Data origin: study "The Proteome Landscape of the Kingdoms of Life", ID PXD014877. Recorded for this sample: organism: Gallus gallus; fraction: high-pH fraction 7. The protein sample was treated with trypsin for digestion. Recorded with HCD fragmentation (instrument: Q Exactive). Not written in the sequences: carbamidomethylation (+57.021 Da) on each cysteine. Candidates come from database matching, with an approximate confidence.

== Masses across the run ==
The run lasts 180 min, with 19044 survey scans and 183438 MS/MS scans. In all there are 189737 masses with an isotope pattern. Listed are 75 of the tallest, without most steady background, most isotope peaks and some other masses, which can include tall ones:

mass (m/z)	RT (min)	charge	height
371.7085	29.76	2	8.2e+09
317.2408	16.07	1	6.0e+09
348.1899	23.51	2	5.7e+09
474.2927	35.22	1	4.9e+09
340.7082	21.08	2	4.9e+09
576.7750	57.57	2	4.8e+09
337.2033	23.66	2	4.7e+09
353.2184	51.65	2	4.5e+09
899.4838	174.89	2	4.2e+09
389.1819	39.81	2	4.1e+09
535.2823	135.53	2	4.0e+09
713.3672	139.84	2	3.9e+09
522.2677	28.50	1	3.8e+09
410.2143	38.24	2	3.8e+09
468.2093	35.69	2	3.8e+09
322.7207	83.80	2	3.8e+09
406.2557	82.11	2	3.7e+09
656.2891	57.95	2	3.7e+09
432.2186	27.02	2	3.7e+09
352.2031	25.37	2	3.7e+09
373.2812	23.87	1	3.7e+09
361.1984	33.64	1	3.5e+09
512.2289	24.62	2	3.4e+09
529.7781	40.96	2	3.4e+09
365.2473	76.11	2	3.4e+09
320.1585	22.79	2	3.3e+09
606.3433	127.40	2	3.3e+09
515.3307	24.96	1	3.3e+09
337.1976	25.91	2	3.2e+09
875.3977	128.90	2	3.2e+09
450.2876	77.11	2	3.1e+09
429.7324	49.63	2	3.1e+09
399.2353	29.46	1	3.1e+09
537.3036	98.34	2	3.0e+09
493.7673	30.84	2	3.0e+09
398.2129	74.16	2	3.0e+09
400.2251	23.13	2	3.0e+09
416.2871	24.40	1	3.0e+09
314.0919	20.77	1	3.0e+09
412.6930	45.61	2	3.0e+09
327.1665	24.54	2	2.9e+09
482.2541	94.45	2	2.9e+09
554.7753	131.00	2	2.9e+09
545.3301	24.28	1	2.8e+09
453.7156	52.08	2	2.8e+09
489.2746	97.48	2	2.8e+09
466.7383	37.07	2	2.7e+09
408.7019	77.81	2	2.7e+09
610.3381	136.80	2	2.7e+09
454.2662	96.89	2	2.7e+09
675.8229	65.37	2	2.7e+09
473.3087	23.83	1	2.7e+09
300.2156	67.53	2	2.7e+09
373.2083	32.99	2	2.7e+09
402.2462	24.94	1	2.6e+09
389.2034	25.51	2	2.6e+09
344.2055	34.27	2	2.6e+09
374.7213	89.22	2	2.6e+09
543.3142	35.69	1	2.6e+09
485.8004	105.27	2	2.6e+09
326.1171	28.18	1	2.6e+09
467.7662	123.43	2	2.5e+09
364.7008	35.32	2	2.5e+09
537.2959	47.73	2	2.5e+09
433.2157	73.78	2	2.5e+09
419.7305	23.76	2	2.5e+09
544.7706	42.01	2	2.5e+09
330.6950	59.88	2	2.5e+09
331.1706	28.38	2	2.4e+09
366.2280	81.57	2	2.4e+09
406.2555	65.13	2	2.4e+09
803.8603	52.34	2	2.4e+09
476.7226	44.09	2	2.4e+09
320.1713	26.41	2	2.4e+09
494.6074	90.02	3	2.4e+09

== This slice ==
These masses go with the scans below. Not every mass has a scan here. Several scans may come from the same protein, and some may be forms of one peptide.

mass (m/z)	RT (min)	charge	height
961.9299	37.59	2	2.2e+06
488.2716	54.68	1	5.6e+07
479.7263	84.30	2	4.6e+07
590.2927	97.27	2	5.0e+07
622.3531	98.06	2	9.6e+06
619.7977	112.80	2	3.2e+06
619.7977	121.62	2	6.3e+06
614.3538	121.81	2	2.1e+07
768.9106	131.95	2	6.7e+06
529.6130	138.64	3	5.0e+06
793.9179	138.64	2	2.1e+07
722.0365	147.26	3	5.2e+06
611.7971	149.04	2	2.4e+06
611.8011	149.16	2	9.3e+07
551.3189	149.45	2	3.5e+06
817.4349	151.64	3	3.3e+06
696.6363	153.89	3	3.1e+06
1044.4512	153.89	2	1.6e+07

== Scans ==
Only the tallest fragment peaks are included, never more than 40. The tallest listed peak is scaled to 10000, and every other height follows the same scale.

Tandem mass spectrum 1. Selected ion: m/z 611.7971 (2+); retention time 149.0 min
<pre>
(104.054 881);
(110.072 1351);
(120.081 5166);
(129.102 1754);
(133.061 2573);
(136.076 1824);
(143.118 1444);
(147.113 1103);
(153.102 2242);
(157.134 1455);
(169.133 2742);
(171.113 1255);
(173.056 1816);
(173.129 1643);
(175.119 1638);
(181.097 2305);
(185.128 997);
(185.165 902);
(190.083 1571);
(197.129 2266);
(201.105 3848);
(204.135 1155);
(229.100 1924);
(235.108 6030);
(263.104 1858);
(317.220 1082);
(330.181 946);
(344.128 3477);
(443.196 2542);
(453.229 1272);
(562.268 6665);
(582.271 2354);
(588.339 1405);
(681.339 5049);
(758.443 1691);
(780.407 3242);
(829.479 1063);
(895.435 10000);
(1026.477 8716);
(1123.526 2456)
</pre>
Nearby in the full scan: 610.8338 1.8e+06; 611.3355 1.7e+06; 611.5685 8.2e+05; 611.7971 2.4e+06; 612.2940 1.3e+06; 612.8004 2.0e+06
Proposed sequence: VPMDVVEFMR - 0.90
Source protein: Large ribosomal subunit protein bL9m (LOC121107538, A0A8V1AGX4)
Matched peaks: 104.054 = immonium M, 120.081 = immonium F, 169.133 = a2, 175.119 = y1, 197.129 = b2, 201.105 = internal PM-CO, 229.100 = internal PM, 344.128 = internal PMD, 443.196 = b4, 453.229 = y3, 562.268 = y9++, 582.271 = y4, 681.339 = y5, 780.407 = y6, 895.435 = y7, 1026.477 = y8, 1123.526 = y9

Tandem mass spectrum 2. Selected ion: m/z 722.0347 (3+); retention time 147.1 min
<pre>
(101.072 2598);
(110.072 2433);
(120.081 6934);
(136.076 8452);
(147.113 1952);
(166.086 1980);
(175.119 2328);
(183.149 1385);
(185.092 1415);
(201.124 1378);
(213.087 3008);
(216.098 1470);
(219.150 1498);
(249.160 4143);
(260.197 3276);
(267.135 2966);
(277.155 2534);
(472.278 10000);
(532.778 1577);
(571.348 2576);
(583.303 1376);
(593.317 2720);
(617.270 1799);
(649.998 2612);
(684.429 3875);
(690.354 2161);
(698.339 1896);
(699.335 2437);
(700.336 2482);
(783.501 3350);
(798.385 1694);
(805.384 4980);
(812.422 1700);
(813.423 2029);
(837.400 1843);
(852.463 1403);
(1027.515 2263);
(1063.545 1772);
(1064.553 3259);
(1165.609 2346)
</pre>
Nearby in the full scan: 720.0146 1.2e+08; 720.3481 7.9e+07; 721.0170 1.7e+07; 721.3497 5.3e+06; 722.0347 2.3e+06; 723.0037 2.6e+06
Proposed sequence: IVHENPDPCNGFVLVPDLK via the M+1 peak - 0.98
Source protein: m7GpppX diphosphatase (DCPS, A0A8V0ZXK0)
Matched peaks: 110.072 = immonium H, 120.081 = immonium F, 147.113 = y1, 185.092 = internal PD-CO, 213.087 = internal PD, 260.197 = y2, 472.278 = y4, 571.348 = y5, 617.270 = b11++, 684.429 = y6, 690.354 = b6, 783.501 = y7, 805.384 = b7

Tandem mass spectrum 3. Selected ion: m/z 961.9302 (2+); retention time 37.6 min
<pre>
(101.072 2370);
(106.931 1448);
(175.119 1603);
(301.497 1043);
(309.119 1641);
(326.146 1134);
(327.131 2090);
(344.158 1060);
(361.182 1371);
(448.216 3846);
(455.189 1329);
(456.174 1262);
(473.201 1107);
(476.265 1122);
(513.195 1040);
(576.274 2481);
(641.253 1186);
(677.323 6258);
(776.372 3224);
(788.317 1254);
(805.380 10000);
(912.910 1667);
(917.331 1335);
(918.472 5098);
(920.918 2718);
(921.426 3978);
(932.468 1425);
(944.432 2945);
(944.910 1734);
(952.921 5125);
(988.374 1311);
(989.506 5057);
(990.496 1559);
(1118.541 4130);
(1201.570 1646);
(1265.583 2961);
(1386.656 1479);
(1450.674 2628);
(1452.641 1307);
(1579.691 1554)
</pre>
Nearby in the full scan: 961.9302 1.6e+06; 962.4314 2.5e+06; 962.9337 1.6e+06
Proposed sequence: QSQEGQM(+15.99)EAIQTQSGER - 0.99
Source protein: Large ribosomal subunit protein bL9m (LOC121107538, A0A8V1AGX4)
Matched peaks: 101.072 = a1, 175.119 = y1, 326.146 = b3-H2O, 327.131 = b3-NH3, 344.158 = b3, 361.182 = y3, 448.216 = y4, 455.189 = b4-H2O, 456.174 = b4-NH3, 473.201 = b4, 513.195 = b5-NH3, 576.274 = y5, 641.253 = b6-NH3, 677.323 = y6, 805.380 = y7, 917.331 = b8-NH3, 918.472 = y8, 952.921 = prec-H2O++, 988.374 = b9-NH3, 989.506 = y9, 1118.541 = y10, 1265.583 = y11, 1386.656 = y13-CH4SO, 1450.674 = y13, 1579.691 = y14

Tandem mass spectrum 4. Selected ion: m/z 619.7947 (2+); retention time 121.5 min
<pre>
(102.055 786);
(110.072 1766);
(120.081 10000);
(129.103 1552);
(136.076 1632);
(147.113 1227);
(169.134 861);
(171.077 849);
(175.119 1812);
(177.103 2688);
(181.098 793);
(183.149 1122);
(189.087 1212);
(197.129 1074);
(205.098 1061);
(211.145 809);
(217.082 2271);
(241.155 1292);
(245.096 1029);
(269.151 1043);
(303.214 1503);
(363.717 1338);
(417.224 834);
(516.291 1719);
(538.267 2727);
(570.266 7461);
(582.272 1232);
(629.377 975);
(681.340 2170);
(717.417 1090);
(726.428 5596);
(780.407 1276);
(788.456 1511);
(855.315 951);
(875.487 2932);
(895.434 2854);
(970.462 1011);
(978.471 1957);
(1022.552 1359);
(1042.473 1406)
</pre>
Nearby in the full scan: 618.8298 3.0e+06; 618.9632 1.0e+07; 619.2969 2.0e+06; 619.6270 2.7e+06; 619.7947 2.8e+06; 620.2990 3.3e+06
Compared with scan 1, this peptide measures about 16.00 Da heavier. The peaks in common include that scan's b2, y1, y4, y5, y6 and y7. Shifted by that mass, divided by the ion's charge: scan 1's y8 to 1042.473, y9++ to 570.266.
Proposed sequence: VPM(+15.99)DVVEFMR - 0.90
Source protein: Large ribosomal subunit protein bL9m (LOC121107538, A0A8V1AGX4)
Matched peaks: 102.055 = immonium E, 120.081 = immonium F, 169.134 = a2, 175.119 = y1, 197.129 = b2, 538.267 = y9-CH4SO++, 570.266 = y9++, 582.272 = y4, 681.340 = y5, 780.407 = y6, 895.434 = y7, 978.471 = y8-CH4SO, 1042.473 = y8

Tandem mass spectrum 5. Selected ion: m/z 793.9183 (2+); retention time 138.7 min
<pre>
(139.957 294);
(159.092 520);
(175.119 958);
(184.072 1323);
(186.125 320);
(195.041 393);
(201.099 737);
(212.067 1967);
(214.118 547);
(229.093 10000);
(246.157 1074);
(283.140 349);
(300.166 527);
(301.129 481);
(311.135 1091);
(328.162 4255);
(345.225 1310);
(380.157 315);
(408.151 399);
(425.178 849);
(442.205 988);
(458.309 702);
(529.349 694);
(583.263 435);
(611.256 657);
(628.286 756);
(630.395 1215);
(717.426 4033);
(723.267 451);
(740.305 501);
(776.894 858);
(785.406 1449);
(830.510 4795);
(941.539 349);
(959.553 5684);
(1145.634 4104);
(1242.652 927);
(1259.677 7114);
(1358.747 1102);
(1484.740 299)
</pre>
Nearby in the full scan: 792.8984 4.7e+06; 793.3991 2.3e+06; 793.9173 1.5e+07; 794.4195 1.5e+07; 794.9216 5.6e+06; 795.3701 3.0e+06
Proposed sequence: NNVNWELSTAIVAR - 0.99
Source protein: Large ribosomal subunit protein bL9m (LOC121107538, A0A8V1AGX4)
Matched peaks: 159.092 = immonium W, 175.119 = y1, 186.125 = internal NV-CO, 201.099 = a2, 212.067 = b2-NH3, 214.118 = internal NV, 229.093 = b2, 246.157 = y2, 300.166 = a3, 301.129 = internal NW, 311.135 = b3-NH3, 328.162 = b3, 345.225 = y3, 425.178 = b4-NH3, 442.205 = b4, 458.309 = y4, 529.349 = y5, 611.256 = b5-NH3, 628.286 = b5, 630.395 = y6, 717.426 = y7, 740.305 = b6-NH3, 785.406 = prec-NH3++, 830.510 = y8, 941.539 = y9-H2O, 959.553 = y9, 1145.634 = y10, 1242.652 = y11-NH3, 1259.677 = y11, 1358.747 = y12

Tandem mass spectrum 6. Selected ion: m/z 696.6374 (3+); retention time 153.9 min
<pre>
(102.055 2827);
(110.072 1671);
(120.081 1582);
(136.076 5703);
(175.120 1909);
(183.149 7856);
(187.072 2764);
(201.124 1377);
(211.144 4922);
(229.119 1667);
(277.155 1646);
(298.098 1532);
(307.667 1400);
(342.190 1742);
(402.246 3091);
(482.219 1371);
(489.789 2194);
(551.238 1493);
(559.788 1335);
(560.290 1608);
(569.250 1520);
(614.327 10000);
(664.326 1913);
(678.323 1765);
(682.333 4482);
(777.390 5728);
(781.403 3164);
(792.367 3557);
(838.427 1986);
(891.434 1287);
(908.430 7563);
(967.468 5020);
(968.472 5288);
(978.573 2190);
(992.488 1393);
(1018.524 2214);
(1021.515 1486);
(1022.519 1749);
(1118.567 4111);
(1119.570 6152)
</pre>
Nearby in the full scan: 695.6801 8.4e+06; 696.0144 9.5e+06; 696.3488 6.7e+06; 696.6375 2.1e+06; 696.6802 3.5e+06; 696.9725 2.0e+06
Proposed sequence: WGEYWCDVTVNGMDTVR - 0.90
Source protein: Large ribosomal subunit protein bL9m (LOC121107538, A0A8V1AGX4)
Matched peaks: 102.055 = immonium E, 136.076 = immonium Y, 175.120 = y1, 678.323 = y6, 792.367 = y7, 891.434 = y8, 992.488 = y9
Likely also present: HCALSLVGEPIMYPDINR, charge 3, m/z 695.68; its peaks: 298.098 = b2, 402.246 = y3, 482.219 = b4, 569.250 = b5, 614.327 = y5, 682.333 = b6, 777.390 = y6, 781.403 = b7, 838.427 = b8, 908.430 = y7, 967.468 = b9, 1021.515 = y8, 1118.567 = y9

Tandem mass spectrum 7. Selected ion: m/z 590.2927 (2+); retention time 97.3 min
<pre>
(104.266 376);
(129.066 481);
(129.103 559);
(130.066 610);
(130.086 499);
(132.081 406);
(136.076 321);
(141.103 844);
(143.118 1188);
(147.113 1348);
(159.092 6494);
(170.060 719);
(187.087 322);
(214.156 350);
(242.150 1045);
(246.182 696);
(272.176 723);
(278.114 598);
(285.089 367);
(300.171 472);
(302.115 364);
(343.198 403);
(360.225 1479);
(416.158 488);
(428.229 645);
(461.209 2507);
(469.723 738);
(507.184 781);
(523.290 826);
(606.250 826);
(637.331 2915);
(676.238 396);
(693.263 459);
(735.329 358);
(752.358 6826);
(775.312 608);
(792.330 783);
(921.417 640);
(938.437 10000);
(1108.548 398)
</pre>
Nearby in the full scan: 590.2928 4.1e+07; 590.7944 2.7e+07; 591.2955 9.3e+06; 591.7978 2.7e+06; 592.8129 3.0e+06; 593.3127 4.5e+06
Proposed sequence: not identified

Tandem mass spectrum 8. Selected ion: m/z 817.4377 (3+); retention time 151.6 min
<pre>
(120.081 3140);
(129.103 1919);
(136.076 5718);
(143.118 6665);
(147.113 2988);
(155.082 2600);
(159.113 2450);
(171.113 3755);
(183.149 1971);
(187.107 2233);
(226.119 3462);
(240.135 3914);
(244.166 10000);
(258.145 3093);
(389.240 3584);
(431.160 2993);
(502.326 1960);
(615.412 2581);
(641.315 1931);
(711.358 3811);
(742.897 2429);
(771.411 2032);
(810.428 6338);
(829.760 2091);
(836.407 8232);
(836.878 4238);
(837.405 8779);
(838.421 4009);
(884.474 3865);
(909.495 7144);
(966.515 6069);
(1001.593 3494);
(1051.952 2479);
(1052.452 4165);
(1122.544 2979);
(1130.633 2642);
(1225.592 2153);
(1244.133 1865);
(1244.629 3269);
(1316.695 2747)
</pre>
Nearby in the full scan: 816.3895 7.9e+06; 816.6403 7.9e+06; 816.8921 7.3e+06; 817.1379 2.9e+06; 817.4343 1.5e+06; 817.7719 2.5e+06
Proposed sequence: AAFVHGQVVGPAGEETDAVLILEK - 0.90
Source protein: m7GpppX diphosphatase (DCPS, A0A8V0ZXK0)
Matched peaks: 120.081 = immonium F, 129.103 = y1-H2O, 147.113 = y1, 226.119 = internal GPA, 258.145 = y2-H2O, 389.240 = y3, 502.326 = y4, 615.412 = y5, 711.358 = b7, 742.897 = y14++, 771.411 = y15++, 810.428 = b8, 909.495 = b9, 966.515 = b10, 1001.593 = y9, 1130.633 = y10, 1316.695 = y12

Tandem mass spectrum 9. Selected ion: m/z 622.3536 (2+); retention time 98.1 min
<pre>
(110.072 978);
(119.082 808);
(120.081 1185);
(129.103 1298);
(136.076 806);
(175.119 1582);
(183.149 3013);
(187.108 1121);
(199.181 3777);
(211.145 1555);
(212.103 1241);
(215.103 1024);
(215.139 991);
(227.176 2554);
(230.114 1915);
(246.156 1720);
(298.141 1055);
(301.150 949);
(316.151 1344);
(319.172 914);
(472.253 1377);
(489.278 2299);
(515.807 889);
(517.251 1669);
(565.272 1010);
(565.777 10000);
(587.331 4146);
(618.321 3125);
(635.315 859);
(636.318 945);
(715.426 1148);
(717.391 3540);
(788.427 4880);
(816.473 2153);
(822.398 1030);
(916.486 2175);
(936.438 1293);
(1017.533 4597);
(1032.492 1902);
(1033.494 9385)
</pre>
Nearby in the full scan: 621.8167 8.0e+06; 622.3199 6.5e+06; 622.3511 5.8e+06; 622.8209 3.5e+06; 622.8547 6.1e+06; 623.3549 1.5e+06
Proposed sequence: ILTQAVEGLGSR - 0.99
Source protein: Large ribosomal subunit protein bL9m (LOC121107538, A0A8V1AGX4)
Matched peaks: 175.119 = y1, 199.181 = a2, 227.176 = b2, 301.150 = y6-NH3++, 319.172 = y3, 472.253 = y5-NH3, 489.278 = y5, 618.321 = y6, 717.391 = y7, 788.427 = y8, 916.486 = y9, 1017.533 = y10

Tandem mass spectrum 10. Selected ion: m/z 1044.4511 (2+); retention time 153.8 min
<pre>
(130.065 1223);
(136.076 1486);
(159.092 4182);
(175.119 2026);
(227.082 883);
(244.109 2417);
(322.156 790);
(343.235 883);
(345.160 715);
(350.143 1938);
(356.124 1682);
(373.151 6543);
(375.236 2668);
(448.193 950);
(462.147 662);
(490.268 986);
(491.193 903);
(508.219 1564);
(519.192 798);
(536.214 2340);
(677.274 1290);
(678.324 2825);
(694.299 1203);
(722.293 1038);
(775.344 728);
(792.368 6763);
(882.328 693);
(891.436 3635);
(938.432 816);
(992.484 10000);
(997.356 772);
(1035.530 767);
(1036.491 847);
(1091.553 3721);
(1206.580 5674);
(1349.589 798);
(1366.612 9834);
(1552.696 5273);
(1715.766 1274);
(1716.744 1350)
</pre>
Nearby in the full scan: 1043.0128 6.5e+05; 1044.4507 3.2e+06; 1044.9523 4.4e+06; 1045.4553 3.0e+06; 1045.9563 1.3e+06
The same neutral mass as scan 6, at another charge and at about the same time. Recurring here: scan 6's y1, y6, y7, y8 and y9.
Proposed sequence: WGEYWCDVTVNGMDTVR - 0.99
Source protein: Large ribosomal subunit protein bL9m (LOC121107538, A0A8V1AGX4)
Matched peaks: 136.076 = immonium Y, 159.092 = immonium W, 175.119 = y1, 244.109 = b2, 345.160 = a3, 373.151 = b3, 375.236 = y3, 462.147 = internal WCD, 490.268 = y4, 508.219 = a4, 536.214 = b4, 678.324 = y6, 694.299 = a5, 722.293 = b5, 775.344 = y7-NH3, 792.368 = y7, 882.328 = b6, 891.436 = y8, 992.484 = y9, 997.356 = b7, 1091.553 = y10, 1206.580 = y11, 1349.589 = y12-NH3, 1366.612 = y12, 1552.696 = y13, 1715.766 = y14

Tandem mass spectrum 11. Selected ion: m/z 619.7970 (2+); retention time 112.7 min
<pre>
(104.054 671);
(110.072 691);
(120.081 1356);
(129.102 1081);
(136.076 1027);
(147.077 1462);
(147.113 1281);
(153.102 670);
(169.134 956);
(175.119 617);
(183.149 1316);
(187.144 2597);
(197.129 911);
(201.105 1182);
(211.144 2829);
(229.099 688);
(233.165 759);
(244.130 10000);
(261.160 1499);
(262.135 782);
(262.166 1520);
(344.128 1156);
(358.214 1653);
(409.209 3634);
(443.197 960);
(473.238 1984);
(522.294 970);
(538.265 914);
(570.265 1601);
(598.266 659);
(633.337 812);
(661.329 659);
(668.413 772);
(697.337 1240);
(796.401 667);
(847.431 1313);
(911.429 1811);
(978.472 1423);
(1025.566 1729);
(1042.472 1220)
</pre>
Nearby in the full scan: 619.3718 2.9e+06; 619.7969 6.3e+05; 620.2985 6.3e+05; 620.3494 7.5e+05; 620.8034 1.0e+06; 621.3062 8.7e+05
The same precursor as scan 4, but 9 min earlier. A modification may sit on another residue here, which would move the fragments between the two sites. The peaks in common include that scan's b2, y1, y8 and y9++.
Proposed sequence: VPMDVVEFM(+15.99)R - 0.99
Source protein: Large ribosomal subunit protein bL9m (LOC121107538, A0A8V1AGX4)
Matched peaks: 104.054 = immonium M, 120.081 = immonium F, 169.134 = a2, 175.119 = y1, 197.129 = b2, 344.128 = internal PMD, 443.197 = b4, 538.265 = y9-CH4SO++, 570.265 = y9++, 598.266 = y4, 633.337 = y5-CH4SO, 697.337 = y5, 796.401 = y6, 847.431 = y7-CH4SO, 911.429 = y7, 978.472 = y8-CH4SO, 1042.472 = y8

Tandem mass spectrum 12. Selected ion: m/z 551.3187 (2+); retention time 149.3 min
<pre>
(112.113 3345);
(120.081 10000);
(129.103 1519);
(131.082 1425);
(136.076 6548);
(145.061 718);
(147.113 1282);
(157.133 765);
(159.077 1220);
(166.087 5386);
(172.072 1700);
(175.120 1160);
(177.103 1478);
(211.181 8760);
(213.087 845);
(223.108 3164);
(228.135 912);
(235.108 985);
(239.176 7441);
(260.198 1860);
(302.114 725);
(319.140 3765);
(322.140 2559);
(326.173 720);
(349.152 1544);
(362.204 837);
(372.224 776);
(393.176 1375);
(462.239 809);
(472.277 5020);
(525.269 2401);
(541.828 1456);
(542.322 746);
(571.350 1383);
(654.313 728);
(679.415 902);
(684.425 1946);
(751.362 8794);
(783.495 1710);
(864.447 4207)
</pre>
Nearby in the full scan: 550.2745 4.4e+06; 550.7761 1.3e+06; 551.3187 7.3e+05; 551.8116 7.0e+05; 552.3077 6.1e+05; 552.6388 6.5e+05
Proposed sequence: NGFVLVPDLK - 0.99
Source protein: m7GpppX diphosphatase (DCPS, A0A8V0ZXK0)
Matched peaks: 120.081 = immonium F, 129.103 = y1-H2O, 147.113 = y1, 172.072 = b2, 260.198 = y2, 302.114 = b3-NH3, 319.140 = b3, 326.173 = internal PDL, 472.277 = y4, 571.350 = y5, 684.425 = y6, 783.495 = y7

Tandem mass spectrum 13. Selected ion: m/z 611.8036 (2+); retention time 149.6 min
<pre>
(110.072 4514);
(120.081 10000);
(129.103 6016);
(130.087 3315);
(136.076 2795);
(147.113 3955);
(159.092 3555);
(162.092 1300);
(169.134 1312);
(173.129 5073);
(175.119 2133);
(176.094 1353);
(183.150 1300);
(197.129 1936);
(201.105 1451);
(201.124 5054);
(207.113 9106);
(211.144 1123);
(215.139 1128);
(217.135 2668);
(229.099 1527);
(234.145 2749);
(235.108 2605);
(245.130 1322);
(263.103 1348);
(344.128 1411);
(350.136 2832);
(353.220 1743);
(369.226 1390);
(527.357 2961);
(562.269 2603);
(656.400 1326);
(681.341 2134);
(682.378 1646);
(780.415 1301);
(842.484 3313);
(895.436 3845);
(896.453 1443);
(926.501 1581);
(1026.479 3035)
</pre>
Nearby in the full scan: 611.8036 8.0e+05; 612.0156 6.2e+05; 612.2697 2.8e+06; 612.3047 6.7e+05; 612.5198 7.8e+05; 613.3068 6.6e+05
The same precursor as scan 1. The peaks in common include that scan's b2, y1, y5, y6, y7, y8 and y9++.
Proposed sequence: VPMDVVEFMR - 0.99
Source protein: Large ribosomal subunit protein bL9m (LOC121107538, A0A8V1AGX4)
Matched peaks: 120.081 = immonium F, 169.134 = a2, 175.119 = y1, 197.129 = b2, 344.128 = internal PMD, 562.269 = y9++, 681.341 = y5, 780.415 = y6, 895.436 = y7, 1026.479 = y8

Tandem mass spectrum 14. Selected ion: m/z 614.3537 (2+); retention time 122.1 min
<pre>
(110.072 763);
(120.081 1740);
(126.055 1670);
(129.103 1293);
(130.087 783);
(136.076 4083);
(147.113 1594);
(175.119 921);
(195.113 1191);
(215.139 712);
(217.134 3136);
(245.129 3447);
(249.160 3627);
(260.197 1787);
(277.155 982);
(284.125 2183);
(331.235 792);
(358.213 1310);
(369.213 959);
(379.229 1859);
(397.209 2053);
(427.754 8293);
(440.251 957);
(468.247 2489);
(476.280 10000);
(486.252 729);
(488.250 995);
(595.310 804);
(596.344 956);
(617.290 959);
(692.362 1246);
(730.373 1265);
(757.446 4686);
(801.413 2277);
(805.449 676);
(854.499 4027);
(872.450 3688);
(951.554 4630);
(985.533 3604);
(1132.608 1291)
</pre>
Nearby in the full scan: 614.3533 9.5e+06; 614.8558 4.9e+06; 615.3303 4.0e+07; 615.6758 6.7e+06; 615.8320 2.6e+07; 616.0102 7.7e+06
Proposed sequence: LYPPPALSEIK - 0.95
Source protein: m7GpppX diphosphatase (DCPS, A0A8V0ZXK0)
Matched peaks: 129.103 = y1-H2O, 130.087 = y1-NH3, 136.076 = immonium Y, 147.113 = y1, 195.113 = internal PP, 249.160 = a2, 260.197 = y2, 277.155 = b2, 369.213 = internal PALS, 379.229 = y7++, 427.754 = y8++, 595.310 = internal PPALSE, 757.446 = y7, 854.499 = y8, 951.554 = y9

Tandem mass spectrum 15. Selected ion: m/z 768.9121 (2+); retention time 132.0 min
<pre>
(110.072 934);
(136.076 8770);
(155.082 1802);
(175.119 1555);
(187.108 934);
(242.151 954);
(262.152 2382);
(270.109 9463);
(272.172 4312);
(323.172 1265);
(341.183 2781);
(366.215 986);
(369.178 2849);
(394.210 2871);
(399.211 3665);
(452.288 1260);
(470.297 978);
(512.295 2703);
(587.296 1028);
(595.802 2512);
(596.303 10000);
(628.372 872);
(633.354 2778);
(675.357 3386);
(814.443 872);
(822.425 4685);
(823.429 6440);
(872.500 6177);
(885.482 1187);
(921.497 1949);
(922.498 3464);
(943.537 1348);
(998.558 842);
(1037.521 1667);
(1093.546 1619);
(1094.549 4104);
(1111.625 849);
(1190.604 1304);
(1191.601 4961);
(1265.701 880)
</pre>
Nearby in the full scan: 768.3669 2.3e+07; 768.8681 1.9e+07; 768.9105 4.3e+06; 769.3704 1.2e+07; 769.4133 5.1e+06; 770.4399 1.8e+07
Proposed sequence: EAAPGPAAPFPLGSVR - 0.90
Source protein: m7GpppX diphosphatase (DCPS, A0A8V0ZXK0)
Matched peaks: 175.119 = y1, 341.183 = a4, 369.178 = b4, 628.372 = y6, 633.354 = y13++, 872.500 = y8, 943.537 = y9, 1111.625 = y11, 1265.701 = y13

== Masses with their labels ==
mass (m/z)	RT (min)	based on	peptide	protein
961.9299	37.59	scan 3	QSQEGQM(+15.99)EAIQTQSGER	Large ribosomal subunit protein bL9m (A0A8V1AGX4)
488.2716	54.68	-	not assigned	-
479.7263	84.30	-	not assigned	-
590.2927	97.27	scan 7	not assigned	-
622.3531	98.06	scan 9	ILTQAVEGLGSR	Large ribosomal subunit protein bL9m (A0A8V1AGX4)
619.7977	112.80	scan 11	VPMDVVEFM(+15.99)R	Large ribosomal subunit protein bL9m (A0A8V1AGX4)
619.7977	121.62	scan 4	VPM(+15.99)DVVEFMR	Large ribosomal subunit protein bL9m (A0A8V1AGX4)
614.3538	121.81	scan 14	LYPPPALSEIK	DCPS
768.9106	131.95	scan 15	EAAPGPAAPFPLGSVR	DCPS
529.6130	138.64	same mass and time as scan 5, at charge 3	NNVNWELSTAIVAR	Large ribosomal subunit protein bL9m (A0A8V1AGX4)
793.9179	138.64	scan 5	NNVNWELSTAIVAR	Large ribosomal subunit protein bL9m (A0A8V1AGX4)
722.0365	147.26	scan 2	IVHENPDPCNGFVLVPDLK via the M+1 peak	DCPS
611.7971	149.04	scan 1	VPMDVVEFMR	Large ribosomal subunit protein bL9m (A0A8V1AGX4)
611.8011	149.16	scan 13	VPMDVVEFMR	Large ribosomal subunit protein bL9m (A0A8V1AGX4)
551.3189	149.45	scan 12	NGFVLVPDLK	DCPS
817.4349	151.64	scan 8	AAFVHGQVVGPAGEETDAVLILEK	DCPS
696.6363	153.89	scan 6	WGEYWCDVTVNGMDTVR	Large ribosomal subunit protein bL9m (A0A8V1AGX4)
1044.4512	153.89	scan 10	WGEYWCDVTVNGMDTVR	Large ribosomal subunit protein bL9m (A0A8V1AGX4)

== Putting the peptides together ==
- Scans 1, 3, 4, 5, 6, 9, 10, 11 and 13: 5 peptides of Large ribosomal subunit protein bL9m (LOC121107538, A0A8V1AGX4). These scans cover residues 74-85, 122-138, 154-167 and 192-218 of its 346 residues.
- Scans 2, 8, 12, 14 and 15: 5 peptides of m7GpppX diphosphatase (DCPS, A0A8V0ZXK0). These scans cover residues 15-30, 43-66, 98-108 and 169-187 of its 317 residues.